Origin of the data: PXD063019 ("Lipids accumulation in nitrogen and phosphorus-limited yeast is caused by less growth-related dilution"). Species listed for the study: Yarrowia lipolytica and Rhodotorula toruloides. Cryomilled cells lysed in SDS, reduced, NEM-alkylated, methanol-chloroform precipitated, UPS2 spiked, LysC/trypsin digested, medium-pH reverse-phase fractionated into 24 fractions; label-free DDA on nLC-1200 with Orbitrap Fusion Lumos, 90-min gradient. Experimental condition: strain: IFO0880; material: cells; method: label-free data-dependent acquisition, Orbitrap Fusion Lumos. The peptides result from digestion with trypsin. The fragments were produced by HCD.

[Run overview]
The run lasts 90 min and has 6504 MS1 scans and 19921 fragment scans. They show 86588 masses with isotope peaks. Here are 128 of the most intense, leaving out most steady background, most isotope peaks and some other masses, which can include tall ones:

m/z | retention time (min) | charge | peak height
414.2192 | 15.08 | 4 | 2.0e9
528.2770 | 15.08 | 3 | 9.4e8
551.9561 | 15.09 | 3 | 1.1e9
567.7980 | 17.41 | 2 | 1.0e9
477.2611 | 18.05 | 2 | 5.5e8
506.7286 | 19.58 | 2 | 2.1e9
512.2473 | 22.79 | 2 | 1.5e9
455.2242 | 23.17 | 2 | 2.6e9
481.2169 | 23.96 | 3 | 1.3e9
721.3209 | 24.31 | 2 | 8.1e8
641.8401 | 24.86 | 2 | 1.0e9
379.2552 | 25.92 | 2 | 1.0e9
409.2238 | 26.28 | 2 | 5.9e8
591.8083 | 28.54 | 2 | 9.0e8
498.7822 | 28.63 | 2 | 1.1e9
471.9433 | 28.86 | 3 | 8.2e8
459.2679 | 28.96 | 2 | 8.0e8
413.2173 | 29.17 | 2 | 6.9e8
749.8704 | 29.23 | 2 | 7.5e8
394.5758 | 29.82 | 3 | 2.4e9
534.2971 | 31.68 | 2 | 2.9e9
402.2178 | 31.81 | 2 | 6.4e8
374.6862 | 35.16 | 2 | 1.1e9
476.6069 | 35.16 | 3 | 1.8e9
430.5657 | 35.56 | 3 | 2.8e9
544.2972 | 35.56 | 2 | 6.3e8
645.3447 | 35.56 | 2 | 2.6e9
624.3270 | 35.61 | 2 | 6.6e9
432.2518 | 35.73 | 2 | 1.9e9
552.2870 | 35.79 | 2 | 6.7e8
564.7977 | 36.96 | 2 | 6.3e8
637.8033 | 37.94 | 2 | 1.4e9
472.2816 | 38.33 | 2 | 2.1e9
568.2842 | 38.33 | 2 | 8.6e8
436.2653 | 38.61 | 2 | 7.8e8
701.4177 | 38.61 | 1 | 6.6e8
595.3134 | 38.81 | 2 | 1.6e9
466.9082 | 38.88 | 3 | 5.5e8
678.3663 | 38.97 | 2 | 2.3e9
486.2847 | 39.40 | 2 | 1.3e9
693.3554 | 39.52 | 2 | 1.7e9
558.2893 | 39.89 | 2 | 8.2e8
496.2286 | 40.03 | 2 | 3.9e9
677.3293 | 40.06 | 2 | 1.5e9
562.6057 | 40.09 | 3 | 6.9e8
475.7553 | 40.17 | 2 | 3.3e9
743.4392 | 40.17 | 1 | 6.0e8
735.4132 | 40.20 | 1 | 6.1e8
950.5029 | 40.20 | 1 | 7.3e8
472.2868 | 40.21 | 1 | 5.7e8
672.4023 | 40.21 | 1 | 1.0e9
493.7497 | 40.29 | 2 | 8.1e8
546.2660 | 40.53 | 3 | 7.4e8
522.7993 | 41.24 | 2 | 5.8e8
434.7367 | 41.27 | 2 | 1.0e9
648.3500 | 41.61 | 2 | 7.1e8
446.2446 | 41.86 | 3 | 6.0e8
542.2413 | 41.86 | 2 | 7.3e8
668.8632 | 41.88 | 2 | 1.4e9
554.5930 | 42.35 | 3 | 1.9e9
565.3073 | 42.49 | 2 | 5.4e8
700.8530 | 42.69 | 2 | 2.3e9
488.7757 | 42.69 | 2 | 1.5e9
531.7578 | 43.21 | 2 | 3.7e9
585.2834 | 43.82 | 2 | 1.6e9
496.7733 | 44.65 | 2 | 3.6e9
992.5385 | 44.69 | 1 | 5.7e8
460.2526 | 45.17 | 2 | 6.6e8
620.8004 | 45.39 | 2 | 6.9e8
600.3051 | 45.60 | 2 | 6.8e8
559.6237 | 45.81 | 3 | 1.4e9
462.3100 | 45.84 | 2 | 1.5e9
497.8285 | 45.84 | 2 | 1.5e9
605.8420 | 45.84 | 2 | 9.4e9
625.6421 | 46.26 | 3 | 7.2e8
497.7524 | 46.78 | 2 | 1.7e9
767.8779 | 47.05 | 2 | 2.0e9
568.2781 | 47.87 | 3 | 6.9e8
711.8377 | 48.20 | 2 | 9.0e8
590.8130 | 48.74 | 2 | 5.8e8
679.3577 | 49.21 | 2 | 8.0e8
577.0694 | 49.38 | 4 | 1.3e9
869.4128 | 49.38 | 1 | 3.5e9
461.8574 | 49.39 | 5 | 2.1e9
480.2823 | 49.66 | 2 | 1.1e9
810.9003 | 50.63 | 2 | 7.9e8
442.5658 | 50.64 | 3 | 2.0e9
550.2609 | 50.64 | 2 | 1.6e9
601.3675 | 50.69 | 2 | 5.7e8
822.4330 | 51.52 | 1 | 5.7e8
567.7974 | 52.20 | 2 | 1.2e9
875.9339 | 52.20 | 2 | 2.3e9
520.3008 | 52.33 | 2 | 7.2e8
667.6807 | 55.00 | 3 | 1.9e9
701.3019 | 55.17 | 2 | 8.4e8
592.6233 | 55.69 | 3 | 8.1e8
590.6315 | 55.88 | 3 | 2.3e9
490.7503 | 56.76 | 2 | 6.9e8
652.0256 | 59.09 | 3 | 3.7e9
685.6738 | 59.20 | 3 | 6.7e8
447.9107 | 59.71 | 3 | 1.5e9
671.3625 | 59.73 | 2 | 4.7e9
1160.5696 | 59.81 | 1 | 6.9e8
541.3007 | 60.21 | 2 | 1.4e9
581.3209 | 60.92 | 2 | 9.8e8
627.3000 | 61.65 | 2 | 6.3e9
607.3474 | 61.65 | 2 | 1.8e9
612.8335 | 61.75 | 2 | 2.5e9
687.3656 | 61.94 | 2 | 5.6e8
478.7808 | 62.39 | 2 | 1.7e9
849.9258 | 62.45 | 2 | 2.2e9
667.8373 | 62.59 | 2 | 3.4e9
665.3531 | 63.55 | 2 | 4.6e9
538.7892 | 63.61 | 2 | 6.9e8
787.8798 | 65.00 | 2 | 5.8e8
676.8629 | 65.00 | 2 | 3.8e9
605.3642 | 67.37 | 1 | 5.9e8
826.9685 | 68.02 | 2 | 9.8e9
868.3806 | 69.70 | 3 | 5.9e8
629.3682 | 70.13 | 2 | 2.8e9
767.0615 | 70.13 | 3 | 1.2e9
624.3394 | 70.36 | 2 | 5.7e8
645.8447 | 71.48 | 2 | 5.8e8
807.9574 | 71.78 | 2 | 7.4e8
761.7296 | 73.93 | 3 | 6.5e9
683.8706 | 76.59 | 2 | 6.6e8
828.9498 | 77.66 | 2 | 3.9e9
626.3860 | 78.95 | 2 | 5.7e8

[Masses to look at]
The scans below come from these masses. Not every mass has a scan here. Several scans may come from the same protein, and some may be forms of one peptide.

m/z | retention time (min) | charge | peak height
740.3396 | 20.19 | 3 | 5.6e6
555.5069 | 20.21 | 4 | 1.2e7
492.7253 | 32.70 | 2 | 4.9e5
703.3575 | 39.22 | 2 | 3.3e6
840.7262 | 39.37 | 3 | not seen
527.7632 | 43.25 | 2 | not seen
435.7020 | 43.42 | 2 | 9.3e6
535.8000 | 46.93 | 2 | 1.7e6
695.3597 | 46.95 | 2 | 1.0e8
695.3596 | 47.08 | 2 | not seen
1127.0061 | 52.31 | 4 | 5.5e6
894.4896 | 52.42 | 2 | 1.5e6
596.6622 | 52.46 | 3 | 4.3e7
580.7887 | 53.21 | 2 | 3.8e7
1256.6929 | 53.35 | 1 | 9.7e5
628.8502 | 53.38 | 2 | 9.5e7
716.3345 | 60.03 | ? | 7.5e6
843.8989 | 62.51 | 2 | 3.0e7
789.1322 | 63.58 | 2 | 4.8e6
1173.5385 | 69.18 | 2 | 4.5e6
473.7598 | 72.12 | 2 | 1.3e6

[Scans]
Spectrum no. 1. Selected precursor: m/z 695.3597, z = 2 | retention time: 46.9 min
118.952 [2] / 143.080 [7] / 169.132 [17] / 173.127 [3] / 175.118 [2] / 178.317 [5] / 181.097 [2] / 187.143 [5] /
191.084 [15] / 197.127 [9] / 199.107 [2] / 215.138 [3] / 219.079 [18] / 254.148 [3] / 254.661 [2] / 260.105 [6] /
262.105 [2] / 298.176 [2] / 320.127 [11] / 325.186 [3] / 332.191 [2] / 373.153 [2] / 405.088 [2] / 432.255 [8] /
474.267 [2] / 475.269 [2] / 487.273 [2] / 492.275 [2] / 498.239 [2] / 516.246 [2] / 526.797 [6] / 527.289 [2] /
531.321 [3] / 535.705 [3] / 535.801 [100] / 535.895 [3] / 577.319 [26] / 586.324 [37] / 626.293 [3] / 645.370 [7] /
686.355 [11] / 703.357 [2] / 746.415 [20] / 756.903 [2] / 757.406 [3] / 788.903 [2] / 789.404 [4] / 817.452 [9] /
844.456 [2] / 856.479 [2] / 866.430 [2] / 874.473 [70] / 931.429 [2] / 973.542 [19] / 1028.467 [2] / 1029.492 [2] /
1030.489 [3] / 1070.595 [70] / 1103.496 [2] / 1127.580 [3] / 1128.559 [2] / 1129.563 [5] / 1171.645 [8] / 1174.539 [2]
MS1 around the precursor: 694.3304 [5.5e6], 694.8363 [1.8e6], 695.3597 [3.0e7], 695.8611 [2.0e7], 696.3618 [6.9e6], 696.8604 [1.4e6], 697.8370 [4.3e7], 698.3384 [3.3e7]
Peaks accounted for:
y1	175.118
y4	432.255
y5	531.321
y6	645.370
y7	746.415
y8	817.452
y9	874.473
y10	973.542
y10^2	487.273
y11	1070.595
y11^2	535.801
y12	1171.645
y12^2	586.324
b2	219.079
b3	320.127
b5	516.246
y11-H2O^2	526.797
y11-NH3^2	527.289
y12-H2O^2	577.319
b5-H2O	498.239
b7-H2O	626.293
a2	191.084
prec-H2O^2	686.355
int PV-CO	169.132
int TP-H2O	181.097
int PV	197.127
int TP	199.107
int PVG	254.148
int TPV	298.176
int PVGA	325.186
Peptide call: SMTPVGATNVGSIR (0.99)
Protein: Phosphatidylserine decarboxylase proenzyme 1, mitochondrial (PSD1, A0A061BR56)

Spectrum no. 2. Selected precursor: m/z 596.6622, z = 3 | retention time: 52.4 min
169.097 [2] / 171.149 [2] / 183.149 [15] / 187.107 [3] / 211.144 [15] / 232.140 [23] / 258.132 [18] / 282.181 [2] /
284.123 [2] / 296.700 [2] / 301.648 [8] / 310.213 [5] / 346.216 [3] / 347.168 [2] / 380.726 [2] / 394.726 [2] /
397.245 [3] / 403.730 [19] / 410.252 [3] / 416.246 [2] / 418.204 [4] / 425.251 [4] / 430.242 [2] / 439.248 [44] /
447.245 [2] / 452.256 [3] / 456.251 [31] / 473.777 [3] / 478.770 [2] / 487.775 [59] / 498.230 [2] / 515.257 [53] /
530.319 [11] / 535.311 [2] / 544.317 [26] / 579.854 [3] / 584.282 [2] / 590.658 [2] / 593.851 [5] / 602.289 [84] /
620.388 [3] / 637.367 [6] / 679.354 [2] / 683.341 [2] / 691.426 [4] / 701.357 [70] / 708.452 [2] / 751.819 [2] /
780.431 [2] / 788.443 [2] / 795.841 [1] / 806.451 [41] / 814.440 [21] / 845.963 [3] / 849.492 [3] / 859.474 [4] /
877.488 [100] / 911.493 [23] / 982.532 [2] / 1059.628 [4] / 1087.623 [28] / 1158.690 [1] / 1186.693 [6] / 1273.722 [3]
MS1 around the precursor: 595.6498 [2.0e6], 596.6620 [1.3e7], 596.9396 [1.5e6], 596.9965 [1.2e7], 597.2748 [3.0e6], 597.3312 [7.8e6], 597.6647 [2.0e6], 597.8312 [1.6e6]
Peaks accounted for:
y2	232.140
y3	347.168
y4	418.204
y5	515.257
y5^2	258.132
y6	602.289
y6^2	301.648
y7	701.357
y8	814.440
y9	911.493
y9^2	456.251
y10	982.532
y17^2	845.963
b4	410.252
b6	620.388
b7	691.426
b7^2	346.216
b8	806.451
b8^2	403.730
b9	877.488
b9^2	439.248
b10^2	487.775
b11	1087.623
b11^2	544.317
b12	1186.693
b12^2	593.851
b13	1273.722
b13^2	637.367
y5-NH3	498.230
y6-H2O	584.282
y7-H2O	683.341
y9-H2O^2	447.245
b8-H2O	788.443
b8-H2O^2	394.726
b9-H2O	859.474
b9-H2O^2	430.242
b10-H2O^2	478.770
b11-H2O^2	535.311
a9	849.492
a11	1059.628
prec-H2O^3	590.658
int AP	169.097
int PI-CO	183.149
int VS	187.107
int PI	211.144
int PIA	282.181
int DAP	284.123
int PLV	310.213
int PLVS	397.245
Peptide call: PGVRPIADAPLVSPADGR (0.99)
Protein: Phosphatidylserine decarboxylase proenzyme 1, mitochondrial (PSD1, A0A061BR56)

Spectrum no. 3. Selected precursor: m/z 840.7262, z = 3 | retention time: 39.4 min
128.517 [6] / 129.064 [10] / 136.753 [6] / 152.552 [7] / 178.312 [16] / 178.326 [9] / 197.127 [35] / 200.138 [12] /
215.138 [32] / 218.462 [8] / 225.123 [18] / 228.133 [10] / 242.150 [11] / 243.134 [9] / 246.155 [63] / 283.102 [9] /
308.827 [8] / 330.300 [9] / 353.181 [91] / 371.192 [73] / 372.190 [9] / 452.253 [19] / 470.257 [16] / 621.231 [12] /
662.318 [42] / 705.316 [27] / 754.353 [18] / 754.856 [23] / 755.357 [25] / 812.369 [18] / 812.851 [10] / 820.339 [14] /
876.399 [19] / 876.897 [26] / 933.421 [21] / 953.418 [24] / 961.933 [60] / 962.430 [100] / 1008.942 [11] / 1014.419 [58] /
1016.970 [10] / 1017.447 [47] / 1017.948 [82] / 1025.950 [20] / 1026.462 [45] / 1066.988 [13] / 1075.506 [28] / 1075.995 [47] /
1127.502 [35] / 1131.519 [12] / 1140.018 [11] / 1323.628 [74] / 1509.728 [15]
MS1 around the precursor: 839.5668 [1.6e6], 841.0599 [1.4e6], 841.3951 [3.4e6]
Peaks accounted for:
y2	246.155
y6	705.316
y7	820.339
y9	1014.419
y10	1127.502
y12	1323.628
y12^2	662.318
y14^2	754.856
y15^2	812.369
y17^2	876.399
y18^2	933.421
y19^2	961.933
y20^2	1025.950
y21^2	1075.506
b2	243.134
b3	371.192
b4	470.257
y19-NH3^2	953.418
y20-H2O^2	1016.970
y20-NH3^2	1017.447
y21-NH3^2	1066.988
b2-H2O	225.123
b3-H2O	353.181
b4-H2O	452.253
a2	215.138
int GA	129.064
int PV	197.127
int QV-CO	200.138
int QV	228.133
int IQ	242.150
y14^2 isotope	755.357
y17^2 isotope	876.897
y19^2 isotope	962.430
y20-NH3^2 isotope	1017.948
Peptide call: EIQVQGNGADGQPVLGHDSQEDAR (0.99)
Protein: Ribonuclease H (FGENESH: predicted gene_1.174, A0A0K3C651)

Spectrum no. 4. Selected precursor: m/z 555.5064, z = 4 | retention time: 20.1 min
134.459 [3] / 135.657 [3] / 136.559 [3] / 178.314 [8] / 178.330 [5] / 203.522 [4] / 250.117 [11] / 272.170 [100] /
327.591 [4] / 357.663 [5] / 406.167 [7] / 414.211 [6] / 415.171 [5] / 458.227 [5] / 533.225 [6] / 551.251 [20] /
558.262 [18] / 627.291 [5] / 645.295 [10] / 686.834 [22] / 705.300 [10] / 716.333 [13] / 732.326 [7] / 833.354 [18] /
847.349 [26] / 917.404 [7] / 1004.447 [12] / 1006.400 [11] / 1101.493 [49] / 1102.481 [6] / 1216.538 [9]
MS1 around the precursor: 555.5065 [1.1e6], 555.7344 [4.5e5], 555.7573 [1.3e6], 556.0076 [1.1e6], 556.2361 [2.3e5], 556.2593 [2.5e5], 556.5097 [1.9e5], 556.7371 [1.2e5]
Peaks accounted for:
y2	272.170
y12^2	686.834
y12^3	458.227
b4	414.211
b6	558.262
b7	645.295
b8	732.326
b9	847.349
b7-H2O	627.291
b8-H2O^2	357.663
b9-H2O^2	415.171
prec-NH3^4	551.251
int PSRPYD	716.333
Peptide call: RGEASGSSDPSSNPSRPYDPR (0.90)
Protein: Uncharacterized protein (FGENESH: predicted gene_17.207, A0A0K3CR62)

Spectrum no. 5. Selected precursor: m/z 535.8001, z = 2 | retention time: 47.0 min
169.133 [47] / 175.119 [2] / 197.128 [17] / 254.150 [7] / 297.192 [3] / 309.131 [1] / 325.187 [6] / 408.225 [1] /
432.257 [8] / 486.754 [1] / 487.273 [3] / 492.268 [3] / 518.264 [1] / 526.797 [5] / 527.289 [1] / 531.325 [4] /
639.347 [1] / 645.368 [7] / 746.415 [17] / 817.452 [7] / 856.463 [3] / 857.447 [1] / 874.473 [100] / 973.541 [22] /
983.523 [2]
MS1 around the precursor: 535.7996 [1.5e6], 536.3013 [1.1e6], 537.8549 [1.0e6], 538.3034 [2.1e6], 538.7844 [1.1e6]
Relative to scan 1, this peptide measures about 319.12 Da lighter. The two peak together, so the shorter may have broken off the longer in the ion source. Recurring here: that scan's y4, y5, y6, y7, y8, y9, y10 and y10^2. Moved by the same mass: that scan's b5 to 197.128 (b2 here).
Peaks accounted for:
y1	175.119
y4	432.257
y5	531.325
y6	645.368
y7	746.415
y8	817.452
y9	874.473
y10	973.541
y10^2	487.273
b2	197.128
b3	254.150
b4	325.187
b7	639.347
y9-H2O	856.463
y9-NH3	857.447
b5-H2O	408.225
a2	169.133
a4	297.192
prec-H2O^2	526.797
prec-NH3^2	527.289
Peptide call: PVGATNVGSIR (0.99)
Protein: Phosphatidylserine decarboxylase proenzyme 1, mitochondrial (PSD1, A0A061BR56)

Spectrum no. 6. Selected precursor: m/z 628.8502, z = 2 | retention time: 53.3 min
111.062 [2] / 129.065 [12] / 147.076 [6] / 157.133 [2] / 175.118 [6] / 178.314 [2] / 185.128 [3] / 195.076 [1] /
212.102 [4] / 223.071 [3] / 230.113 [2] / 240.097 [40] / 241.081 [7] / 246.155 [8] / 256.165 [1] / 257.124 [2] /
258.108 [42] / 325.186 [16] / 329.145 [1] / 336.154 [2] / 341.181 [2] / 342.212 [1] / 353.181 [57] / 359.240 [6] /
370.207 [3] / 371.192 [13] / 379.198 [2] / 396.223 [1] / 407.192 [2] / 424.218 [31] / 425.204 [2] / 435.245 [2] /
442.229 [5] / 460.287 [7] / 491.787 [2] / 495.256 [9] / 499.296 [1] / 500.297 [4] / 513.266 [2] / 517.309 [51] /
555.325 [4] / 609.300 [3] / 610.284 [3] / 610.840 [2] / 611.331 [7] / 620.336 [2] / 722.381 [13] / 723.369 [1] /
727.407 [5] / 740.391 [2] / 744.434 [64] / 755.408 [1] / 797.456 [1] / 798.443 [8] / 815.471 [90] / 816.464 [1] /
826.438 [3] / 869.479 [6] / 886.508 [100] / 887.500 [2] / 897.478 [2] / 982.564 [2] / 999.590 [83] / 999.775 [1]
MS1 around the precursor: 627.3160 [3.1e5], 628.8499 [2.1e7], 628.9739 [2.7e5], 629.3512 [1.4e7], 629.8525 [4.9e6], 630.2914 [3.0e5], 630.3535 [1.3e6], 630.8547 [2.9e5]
Peaks accounted for:
y1	175.118
y2	246.155
y3	359.240
y4	460.287
y5	517.309
y7	744.434
y8	815.471
y9	886.508
y10	999.590
y10^2	500.297
b2	258.108
b3	371.192
b4	442.229
b5	513.266
b7	740.391
y3-NH3	342.212
y5-H2O	499.296
y7-NH3	727.407
y8-H2O	797.456
y8-NH3	798.443
y9-NH3	869.479
y9-NH3^2	435.245
y10-NH3	982.564
y10-NH3^2	491.787
y11-H2O^2	555.325
b2-H2O	240.097
b2-NH3	241.081
b3-H2O	353.181
b4-H2O	424.218
b4-NH3	425.204
b5-H2O	495.256
b6-H2O	609.300
b6-NH3	610.284
b7-H2O	722.381
b7-NH3	723.369
a2	230.113
prec-NH3^2	620.336
int LA-CO	157.133
int LA	185.128
int LAA	256.165
int AAN	257.124
int LAAN	370.207
Peptide call: EQLAANLGTIAR (0.99)
Protein: BY PROTMAP: gi|472587260|gb|EMS24759.1| heat shock protein Hsp90 [Rhodosporidium toruloides NP11] gi|647401187|emb|CDR47262.1| RHTO0S14e01200g1_1 [Rhodosporidium toruloides] (FGENESH: predicted gene_2.550, A0A0K3CAF4)

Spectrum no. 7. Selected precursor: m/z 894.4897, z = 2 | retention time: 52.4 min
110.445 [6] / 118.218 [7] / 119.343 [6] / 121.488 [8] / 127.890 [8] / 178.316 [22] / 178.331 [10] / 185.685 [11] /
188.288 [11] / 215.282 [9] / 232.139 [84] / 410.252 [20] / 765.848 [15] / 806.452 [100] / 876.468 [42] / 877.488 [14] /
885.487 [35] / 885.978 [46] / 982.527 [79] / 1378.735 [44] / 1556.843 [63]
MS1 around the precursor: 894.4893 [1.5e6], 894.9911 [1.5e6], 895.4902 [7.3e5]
The same neutral mass as scan 2, at another charge and at about the same time. Shared peaks include that scan's b4, b8, b9, y2 and y10.
Peaks accounted for:
y2	232.139
y10	982.527
y14	1378.735
b4	410.252
b8	806.452
b9	877.488
b16	1556.843
prec-H2O^2	885.487
prec-NH3^2	885.978
Peptide call: PGVRPIADAPLVSPADGR (0.60) or something unlisted (0.40)
Protein: Phosphatidylserine decarboxylase proenzyme 1, mitochondrial (PSD1, A0A061BR56), if the peptide is right

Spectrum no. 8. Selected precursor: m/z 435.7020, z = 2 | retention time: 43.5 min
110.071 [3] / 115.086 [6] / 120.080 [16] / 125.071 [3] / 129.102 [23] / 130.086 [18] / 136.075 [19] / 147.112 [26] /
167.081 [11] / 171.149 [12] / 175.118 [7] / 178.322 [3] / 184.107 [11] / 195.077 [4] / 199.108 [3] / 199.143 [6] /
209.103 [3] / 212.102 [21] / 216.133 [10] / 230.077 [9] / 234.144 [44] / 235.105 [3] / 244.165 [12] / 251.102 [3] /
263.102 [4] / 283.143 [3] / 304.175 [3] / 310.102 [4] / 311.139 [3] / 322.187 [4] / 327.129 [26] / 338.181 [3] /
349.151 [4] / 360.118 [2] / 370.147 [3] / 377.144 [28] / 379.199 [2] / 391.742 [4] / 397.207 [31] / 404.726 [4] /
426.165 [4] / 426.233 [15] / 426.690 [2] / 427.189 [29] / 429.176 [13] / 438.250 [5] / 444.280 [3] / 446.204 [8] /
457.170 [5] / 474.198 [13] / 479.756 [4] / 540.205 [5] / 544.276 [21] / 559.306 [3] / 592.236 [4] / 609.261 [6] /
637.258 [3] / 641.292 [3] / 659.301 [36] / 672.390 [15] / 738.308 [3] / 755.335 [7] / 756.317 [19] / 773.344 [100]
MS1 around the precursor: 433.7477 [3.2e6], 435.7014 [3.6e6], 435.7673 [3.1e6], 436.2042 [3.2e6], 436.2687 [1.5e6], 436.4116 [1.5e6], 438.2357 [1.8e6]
Peaks accounted for:
y1	147.112
y2	234.144
y3	397.207
y4	544.276
y5	659.301
y6	773.344
b2	212.102
b3	327.129
b4	474.198
b5	637.258
y1-H2O	129.102
y1-NH3	130.086
y2-H2O	216.133
y3-H2O	379.199
y5-H2O	641.292
y6-H2O	755.335
y6-NH3	756.317
b2-NH3	195.077
b3-NH3	310.102
b4-NH3	457.170
a2	184.107
a4	446.204
a5	609.261
prec-NH3^2	427.189
int ND	230.077
int DF-CO	235.105
int YS	251.102
int DF	263.102
int FY-CO	283.143
int FY	311.139
int NDF	377.144
int DFY	426.165
int NDFY	540.205
F immonium	120.080
Y immonium	136.075
Peptide call: PNDFYSK (0.99)
Protein: BY PROTMAP: gi|472587260|gb|EMS24759.1| heat shock protein Hsp90 [Rhodosporidium toruloides NP11] gi|647401187|emb|CDR47262.1| RHTO0S14e01200g1_1 [Rhodosporidium toruloides] (FGENESH: predicted gene_2.550, A0A0K3CAF4)

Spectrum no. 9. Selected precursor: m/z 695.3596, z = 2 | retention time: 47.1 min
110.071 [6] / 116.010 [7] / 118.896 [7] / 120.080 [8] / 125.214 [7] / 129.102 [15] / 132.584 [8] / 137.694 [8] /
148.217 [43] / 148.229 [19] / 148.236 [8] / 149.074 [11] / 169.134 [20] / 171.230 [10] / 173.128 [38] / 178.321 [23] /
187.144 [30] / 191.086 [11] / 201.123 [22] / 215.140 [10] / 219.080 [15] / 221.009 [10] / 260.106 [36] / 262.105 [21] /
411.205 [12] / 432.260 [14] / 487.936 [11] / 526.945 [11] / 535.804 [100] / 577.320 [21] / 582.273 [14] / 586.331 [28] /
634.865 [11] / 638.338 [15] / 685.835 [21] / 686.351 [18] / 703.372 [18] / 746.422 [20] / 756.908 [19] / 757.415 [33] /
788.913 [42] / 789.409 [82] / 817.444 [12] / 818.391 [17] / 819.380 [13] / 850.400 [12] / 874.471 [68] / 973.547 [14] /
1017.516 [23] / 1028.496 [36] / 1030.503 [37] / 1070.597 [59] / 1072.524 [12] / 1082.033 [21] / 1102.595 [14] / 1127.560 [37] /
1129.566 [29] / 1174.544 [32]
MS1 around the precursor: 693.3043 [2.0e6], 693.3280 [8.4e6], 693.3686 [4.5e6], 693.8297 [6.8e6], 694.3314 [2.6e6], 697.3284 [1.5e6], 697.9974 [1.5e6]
The same precursor as scan 1 and at about the same time. The peaks in common include scan 1's y4, y7, y8, y9, y10, y11, y11^2 and y12^2.
Peaks accounted for:
y4	432.260
y7	746.422
y8	817.444
y9	874.471
y10	973.547
y11	1070.597
y11^2	535.804
y12^2	586.331
b2	219.080
y12-H2O^2	577.320
a2	191.086
prec-H2O^2	686.351
Peptide call: SMTPVGATNVGSIR (0.99)
Protein: Phosphatidylserine decarboxylase proenzyme 1, mitochondrial (PSD1, A0A061BR56)

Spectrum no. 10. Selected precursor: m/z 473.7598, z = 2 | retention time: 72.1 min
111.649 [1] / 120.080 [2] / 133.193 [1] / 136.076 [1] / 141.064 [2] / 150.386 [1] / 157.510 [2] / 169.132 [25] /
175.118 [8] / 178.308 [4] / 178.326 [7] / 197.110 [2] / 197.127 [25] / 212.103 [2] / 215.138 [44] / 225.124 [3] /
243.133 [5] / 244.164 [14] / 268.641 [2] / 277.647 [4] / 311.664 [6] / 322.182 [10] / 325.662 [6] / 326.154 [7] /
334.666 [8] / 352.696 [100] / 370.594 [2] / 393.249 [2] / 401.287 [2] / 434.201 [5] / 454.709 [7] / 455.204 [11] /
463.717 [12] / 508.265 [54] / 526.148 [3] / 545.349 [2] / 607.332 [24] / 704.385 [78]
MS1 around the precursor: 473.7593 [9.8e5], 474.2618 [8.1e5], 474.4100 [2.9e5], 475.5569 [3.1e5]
Peaks accounted for:
y1	175.118
y2	322.182
y3	508.265
y4	607.332
y5	704.385
y5^2	352.696
b2	243.133
b2-H2O	225.124
a2	215.138
int PV-CO	169.132
int PV	197.127
F immonium	120.080
Peptide call: ELPVWFR (0.99)
Protein: Phosphatidylserine decarboxylase proenzyme 1, mitochondrial (PSD1, A0A061BR56)

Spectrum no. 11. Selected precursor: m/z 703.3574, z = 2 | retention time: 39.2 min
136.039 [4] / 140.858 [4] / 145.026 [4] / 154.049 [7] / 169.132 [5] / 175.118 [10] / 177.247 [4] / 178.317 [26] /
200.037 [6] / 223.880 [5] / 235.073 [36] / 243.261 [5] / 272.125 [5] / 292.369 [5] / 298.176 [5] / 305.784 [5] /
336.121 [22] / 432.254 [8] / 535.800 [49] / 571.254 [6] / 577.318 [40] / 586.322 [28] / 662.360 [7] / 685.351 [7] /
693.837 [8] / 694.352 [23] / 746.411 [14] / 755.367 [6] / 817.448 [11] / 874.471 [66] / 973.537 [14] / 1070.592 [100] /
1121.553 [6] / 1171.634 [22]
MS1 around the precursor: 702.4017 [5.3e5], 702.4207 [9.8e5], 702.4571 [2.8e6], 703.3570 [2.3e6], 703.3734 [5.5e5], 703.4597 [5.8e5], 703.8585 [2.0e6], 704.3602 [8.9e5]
Compared with scan 1, the neutral mass is about 16.00 Da heavier. Shared peaks include scan 1's y7, y8, y9, y10, y11, y11^2, y12 and y12^2. Shifted by that mass: scan 1's b2 to 235.073, b3 to 336.121.
Peaks accounted for:
y1	175.118
y4	432.254
y7	746.411
y8	817.448
y9	874.471
y10	973.537
y11	1070.592
y11^2	535.800
y12	1171.634
y12^2	586.322
b2	235.073
b3	336.121
y12-H2O^2	577.318
b3-CH4SO	272.125
b6-H2O	571.254
prec-H2O^2	694.352
int TPV	298.176
Peptide call: SM(+15.99)TPVGATNVGSIR (0.99)
Protein: Phosphatidylserine decarboxylase proenzyme 1, mitochondrial (PSD1, A0A061BR56)

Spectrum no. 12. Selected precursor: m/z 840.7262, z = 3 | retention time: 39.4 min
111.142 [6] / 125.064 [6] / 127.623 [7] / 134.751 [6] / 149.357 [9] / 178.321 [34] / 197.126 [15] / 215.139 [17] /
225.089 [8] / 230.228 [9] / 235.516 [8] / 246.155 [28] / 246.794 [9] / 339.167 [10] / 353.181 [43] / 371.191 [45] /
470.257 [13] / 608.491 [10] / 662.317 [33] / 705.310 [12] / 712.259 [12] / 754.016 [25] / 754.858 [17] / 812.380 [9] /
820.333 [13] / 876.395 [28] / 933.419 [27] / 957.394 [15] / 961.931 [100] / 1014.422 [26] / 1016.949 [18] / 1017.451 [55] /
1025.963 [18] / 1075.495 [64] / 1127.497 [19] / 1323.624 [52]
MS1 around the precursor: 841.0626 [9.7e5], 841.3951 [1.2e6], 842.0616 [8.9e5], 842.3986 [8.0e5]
Same precursor as scan 3 and at about the same time. Recurring here: scan 3's y12^2, y14^2, y15^2, y17^2, y18^2, y19^2, y20^2 and y21^2.
Peaks accounted for:
y2	246.155
y6	705.310
y7	820.333
y8	957.394
y9	1014.422
y10	1127.497
y12	1323.624
y12^2	662.317
y14^2	754.858
y15^2	812.380
y17^2	876.395
y18^2	933.419
y19^2	961.931
y20^2	1025.963
y21^2	1075.495
b3	371.191
b4	470.257
y20-H2O^2	1016.949
y20-NH3^2	1017.451
b3-H2O	353.181
a2	215.139
int PV	197.126
Peptide call: EIQVQGNGADGQPVLGHDSQEDAR (0.99)
Protein: Ribonuclease H (FGENESH: predicted gene_1.174, A0A0K3C651)

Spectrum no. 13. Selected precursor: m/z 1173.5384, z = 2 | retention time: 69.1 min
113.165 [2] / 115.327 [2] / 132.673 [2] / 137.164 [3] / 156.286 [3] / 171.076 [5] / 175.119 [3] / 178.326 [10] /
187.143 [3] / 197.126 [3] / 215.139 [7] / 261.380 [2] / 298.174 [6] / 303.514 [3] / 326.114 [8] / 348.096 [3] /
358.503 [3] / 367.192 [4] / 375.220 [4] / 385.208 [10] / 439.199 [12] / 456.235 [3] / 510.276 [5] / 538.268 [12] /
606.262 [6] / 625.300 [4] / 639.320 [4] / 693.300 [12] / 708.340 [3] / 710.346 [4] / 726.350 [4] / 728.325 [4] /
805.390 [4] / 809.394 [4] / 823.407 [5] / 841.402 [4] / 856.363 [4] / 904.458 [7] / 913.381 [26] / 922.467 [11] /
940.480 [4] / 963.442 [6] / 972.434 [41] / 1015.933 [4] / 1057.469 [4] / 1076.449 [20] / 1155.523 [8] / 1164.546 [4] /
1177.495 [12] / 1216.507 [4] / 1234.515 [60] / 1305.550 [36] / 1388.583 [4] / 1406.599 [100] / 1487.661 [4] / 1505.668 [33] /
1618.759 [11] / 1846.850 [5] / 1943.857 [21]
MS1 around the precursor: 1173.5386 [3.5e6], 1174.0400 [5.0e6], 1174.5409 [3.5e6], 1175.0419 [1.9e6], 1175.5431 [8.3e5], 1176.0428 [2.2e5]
Peaks accounted for:
y1	175.119
y5	606.262
y6	693.300
y7	856.363
y8	913.381
y9	1076.449
y10	1177.495
y11	1234.515
y12	1305.550
y13	1406.599
y14	1505.668
y15	1618.759
y17	1943.857
y17^2	972.434
b2	215.139
b6	728.325
b7	841.402
b8	940.480
y11-H2O	1216.507
y13-H2O	1388.583
y14-H2O	1487.661
y19-H2O^2	1057.469
b2-H2O	197.126
b3-H2O	298.174
b4-H2O	385.208
b7-H2O	823.407
b8-H2O	922.467
a2	187.143
prec-H2O^2	1164.546
int PC(+125.05)	326.114
int PC(+125.05)L	439.199
int PC(+125.05)LV	538.268
int PC(+125.05)LVT	639.320
Peptide call: LTTSPC(+125.05)LVTAGTYGYSGNMER (0.99)
Protein: BY PROTMAP: gi|472587260|gb|EMS24759.1| heat shock protein Hsp90 [Rhodosporidium toruloides NP11] gi|647401187|emb|CDR47262.1| RHTO0S14e01200g1_1 [Rhodosporidium toruloides] (FGENESH: predicted gene_2.550, A0A0K3CAF4)

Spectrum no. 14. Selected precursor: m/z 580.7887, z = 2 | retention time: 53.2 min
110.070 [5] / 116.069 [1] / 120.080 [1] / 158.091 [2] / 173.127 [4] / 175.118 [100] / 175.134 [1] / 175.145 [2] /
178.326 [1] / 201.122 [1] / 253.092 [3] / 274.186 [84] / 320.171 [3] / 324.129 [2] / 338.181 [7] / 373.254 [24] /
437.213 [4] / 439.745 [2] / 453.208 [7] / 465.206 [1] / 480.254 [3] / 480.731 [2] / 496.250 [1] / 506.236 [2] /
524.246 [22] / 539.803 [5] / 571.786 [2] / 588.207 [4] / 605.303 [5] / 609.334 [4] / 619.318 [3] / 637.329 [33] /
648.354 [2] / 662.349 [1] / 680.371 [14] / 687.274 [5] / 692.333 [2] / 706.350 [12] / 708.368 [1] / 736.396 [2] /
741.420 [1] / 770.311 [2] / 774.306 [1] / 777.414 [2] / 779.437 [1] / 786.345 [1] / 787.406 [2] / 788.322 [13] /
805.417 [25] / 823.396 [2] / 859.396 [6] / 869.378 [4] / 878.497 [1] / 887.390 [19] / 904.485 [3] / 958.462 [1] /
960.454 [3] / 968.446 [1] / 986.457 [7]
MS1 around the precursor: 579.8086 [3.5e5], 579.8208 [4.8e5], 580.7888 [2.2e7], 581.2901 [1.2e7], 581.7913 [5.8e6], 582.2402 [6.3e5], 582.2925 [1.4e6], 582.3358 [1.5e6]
Peaks accounted for:
y1	175.118
y2	274.186
y3	373.254
y6	708.368
y7	823.396
y8	960.454
y8^2	480.731
b2	201.122
b3	338.181
b4	453.208
b5	524.246
b6	637.329
b7	788.322
b8	887.390
b9	986.457
y1-NH3	158.091
b3-H2O	320.171
b5-H2O	506.236
b6-H2O	619.318
b7-H2O	770.311
b8-H2O	869.378
b9-H2O	968.446
a2	173.127
a5	496.250
a6	609.334
a8	859.396
a9	958.462
prec-H2O^2	571.786
int HD	253.092
int HDA	324.129
int LHDA	437.213
H immonium	110.070
Peptide call: SLHDALC(+47.98)VVR (0.85) or something unlisted (0.15)
Protein: T-complex protein 1 subunit delta (FGENESH: predicted gene_7.144, A0A0K3CG38)

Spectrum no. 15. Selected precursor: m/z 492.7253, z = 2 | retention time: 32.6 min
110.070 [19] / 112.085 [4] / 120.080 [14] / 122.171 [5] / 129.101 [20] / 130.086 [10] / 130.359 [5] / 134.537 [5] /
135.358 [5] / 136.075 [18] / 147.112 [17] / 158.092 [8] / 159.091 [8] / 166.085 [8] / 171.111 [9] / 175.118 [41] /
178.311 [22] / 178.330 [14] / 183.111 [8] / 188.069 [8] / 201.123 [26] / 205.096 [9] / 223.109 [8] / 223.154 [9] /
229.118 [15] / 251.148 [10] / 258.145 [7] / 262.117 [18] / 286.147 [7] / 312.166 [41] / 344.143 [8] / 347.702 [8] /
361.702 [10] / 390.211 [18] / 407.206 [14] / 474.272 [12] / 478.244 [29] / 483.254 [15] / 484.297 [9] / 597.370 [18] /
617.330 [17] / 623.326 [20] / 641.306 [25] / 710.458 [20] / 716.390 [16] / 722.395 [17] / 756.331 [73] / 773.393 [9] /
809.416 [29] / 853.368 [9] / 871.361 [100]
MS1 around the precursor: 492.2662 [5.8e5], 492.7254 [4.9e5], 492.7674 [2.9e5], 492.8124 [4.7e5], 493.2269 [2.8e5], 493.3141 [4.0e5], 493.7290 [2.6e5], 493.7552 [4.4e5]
Peaks accounted for:
y1	175.118
y3	407.206
y4	478.244
y5	641.306
y6	756.331
y7	871.361
b2	229.118
b3	344.143
y1-NH3	158.092
a2	201.123
R-NH3 immonium	112.085
Y immonium	136.075
Peptide call: IDDYAMTR (0.99)
Protein: T-complex protein 1 subunit delta (FGENESH: predicted gene_7.144, A0A0K3CG38)

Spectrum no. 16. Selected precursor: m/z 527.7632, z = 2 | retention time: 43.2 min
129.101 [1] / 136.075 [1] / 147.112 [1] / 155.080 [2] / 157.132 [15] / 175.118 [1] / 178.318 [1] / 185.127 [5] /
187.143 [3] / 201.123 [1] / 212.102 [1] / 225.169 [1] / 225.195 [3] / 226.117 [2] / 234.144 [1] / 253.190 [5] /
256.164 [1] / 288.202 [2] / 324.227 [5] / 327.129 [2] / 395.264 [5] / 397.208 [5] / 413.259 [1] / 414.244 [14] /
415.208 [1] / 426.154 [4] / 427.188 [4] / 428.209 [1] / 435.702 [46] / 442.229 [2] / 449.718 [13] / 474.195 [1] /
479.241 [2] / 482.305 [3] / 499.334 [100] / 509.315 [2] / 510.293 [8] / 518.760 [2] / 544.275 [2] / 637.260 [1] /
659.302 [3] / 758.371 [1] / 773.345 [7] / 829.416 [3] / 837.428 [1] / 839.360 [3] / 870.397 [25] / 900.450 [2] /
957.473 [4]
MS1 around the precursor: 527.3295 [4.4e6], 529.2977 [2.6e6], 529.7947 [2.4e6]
Against scan 8, the neutral mass is about 184.12 Da heavier. The peaks in common include scan 8's y1, y2, y3, y4, y5 and y6.
Peaks accounted for:
y1	147.112
y2	234.144
y3	397.208
y4	544.275
y5	659.302
y6	773.345
y7	870.397
y7^2	435.702
b2	185.127
y1-H2O	129.101
y7-NH3^2	427.188
a2	157.132
prec-H2O^2	518.760
int PND	327.129
int PNDF	474.195
int PNDFY	637.260
Y immonium	136.075
Peptide call: ALPNDFYSK (0.99)
Protein: BY PROTMAP: gi|472587260|gb|EMS24759.1| heat shock protein Hsp90 [Rhodosporidium toruloides NP11] gi|647401187|emb|CDR47262.1| RHTO0S14e01200g1_1 [Rhodosporidium toruloides] (FGENESH: predicted gene_2.550, A0A0K3CAF4)

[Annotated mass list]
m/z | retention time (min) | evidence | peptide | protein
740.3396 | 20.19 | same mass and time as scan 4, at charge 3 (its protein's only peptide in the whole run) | RGEASGSSDPSSNPSRPYDPR | Uncharacterized protein (A0A0K3CR62) (rests on one peptide)
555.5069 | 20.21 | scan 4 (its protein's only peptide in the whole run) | RGEASGSSDPSSNPSRPYDPR | Uncharacterized protein (A0A0K3CR62) (rests on one peptide)
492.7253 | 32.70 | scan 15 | IDDYAMTR | T-complex protein 1 subunit delta (A0A0K3CG38)
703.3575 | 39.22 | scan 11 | SM(+15.99)TPVGATNVGSIR | PSD1
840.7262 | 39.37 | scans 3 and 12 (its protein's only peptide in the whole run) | EIQVQGNGADGQPVLGHDSQEDAR | Ribonuclease H (A0A0K3C651) (rests on one peptide)
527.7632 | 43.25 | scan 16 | ALPNDFYSK | BY PROTMAP: gi|472587260|gb|EMS24759.1| heat shock protein Hsp90 [Rhodosporidium toruloides NP11] gi|647401187|emb|CDR47262.1| RHTO0S14e01200g1_1 [Rhodosporidium toruloides] (A0A0K3CAF4)
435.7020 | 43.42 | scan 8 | PNDFYSK | BY PROTMAP: gi|472587260|gb|EMS24759.1| heat shock protein Hsp90 [Rhodosporidium toruloides NP11] gi|647401187|emb|CDR47262.1| RHTO0S14e01200g1_1 [Rhodosporidium toruloides] (A0A0K3CAF4)
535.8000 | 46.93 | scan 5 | PVGATNVGSIR | PSD1
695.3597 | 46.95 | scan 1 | SMTPVGATNVGSIR | PSD1
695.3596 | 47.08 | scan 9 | SMTPVGATNVGSIR | PSD1
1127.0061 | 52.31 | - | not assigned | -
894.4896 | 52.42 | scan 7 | PGVRPIADAPLVSPADGR (uncertain) | PSD1, if the peptide is right
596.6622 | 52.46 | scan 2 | PGVRPIADAPLVSPADGR | PSD1
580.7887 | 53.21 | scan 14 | SLHDALC(+47.98)VVR | T-complex protein 1 subunit delta (A0A0K3CG38)
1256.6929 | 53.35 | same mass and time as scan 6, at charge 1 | EQLAANLGTIAR | BY PROTMAP: gi|472587260|gb|EMS24759.1| heat shock protein Hsp90 [Rhodosporidium toruloides NP11] gi|647401187|emb|CDR47262.1| RHTO0S14e01200g1_1 [Rhodosporidium toruloides] (A0A0K3CAF4)
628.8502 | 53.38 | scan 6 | EQLAANLGTIAR | BY PROTMAP: gi|472587260|gb|EMS24759.1| heat shock protein Hsp90 [Rhodosporidium toruloides NP11] gi|647401187|emb|CDR47262.1| RHTO0S14e01200g1_1 [Rhodosporidium toruloides] (A0A0K3CAF4)
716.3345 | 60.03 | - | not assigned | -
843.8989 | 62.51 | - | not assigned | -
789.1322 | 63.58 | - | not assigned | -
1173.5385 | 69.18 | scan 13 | LTTSPC(+125.05)LVTAGTYGYSGNMER | BY PROTMAP: gi|472587260|gb|EMS24759.1| heat shock protein Hsp90 [Rhodosporidium toruloides NP11] gi|647401187|emb|CDR47262.1| RHTO0S14e01200g1_1 [Rhodosporidium toruloides] (A0A0K3CAF4)
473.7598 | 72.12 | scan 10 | ELPVWFR | PSD1

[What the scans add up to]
- Scans 1, 2, 5, 9, 10 and 11: 4 peptides of Phosphatidylserine decarboxylase proenzyme 1, mitochondrial (PSD1, A0A061BR56). These scans cover residues 211-217, 256-273 and 468-481 of its 565 residues. Scan 7 may belong here too.
- Scans 6, 8, 13 and 16: 4 peptides of BY PROTMAP: gi|472587260|gb|EMS24759.1| heat shock protein Hsp90 [Rhodosporidium toruloides NP11] gi|647401187|emb|CDR47262.1| RHTO0S14e01200g1_1 [Rhodosporidium toruloides] (FGENESH: predicted gene_2.550, A0A0K3CAF4). These scans cover residues 128-139, 348-356 and 599-619 of its 810 residues.
- Scans 14 and 15: 2 peptides of T-complex protein 1 subunit delta (FGENESH: predicted gene_7.144, A0A0K3CG38). These scans cover residues 404-413 and 532-539 of its 539 residues.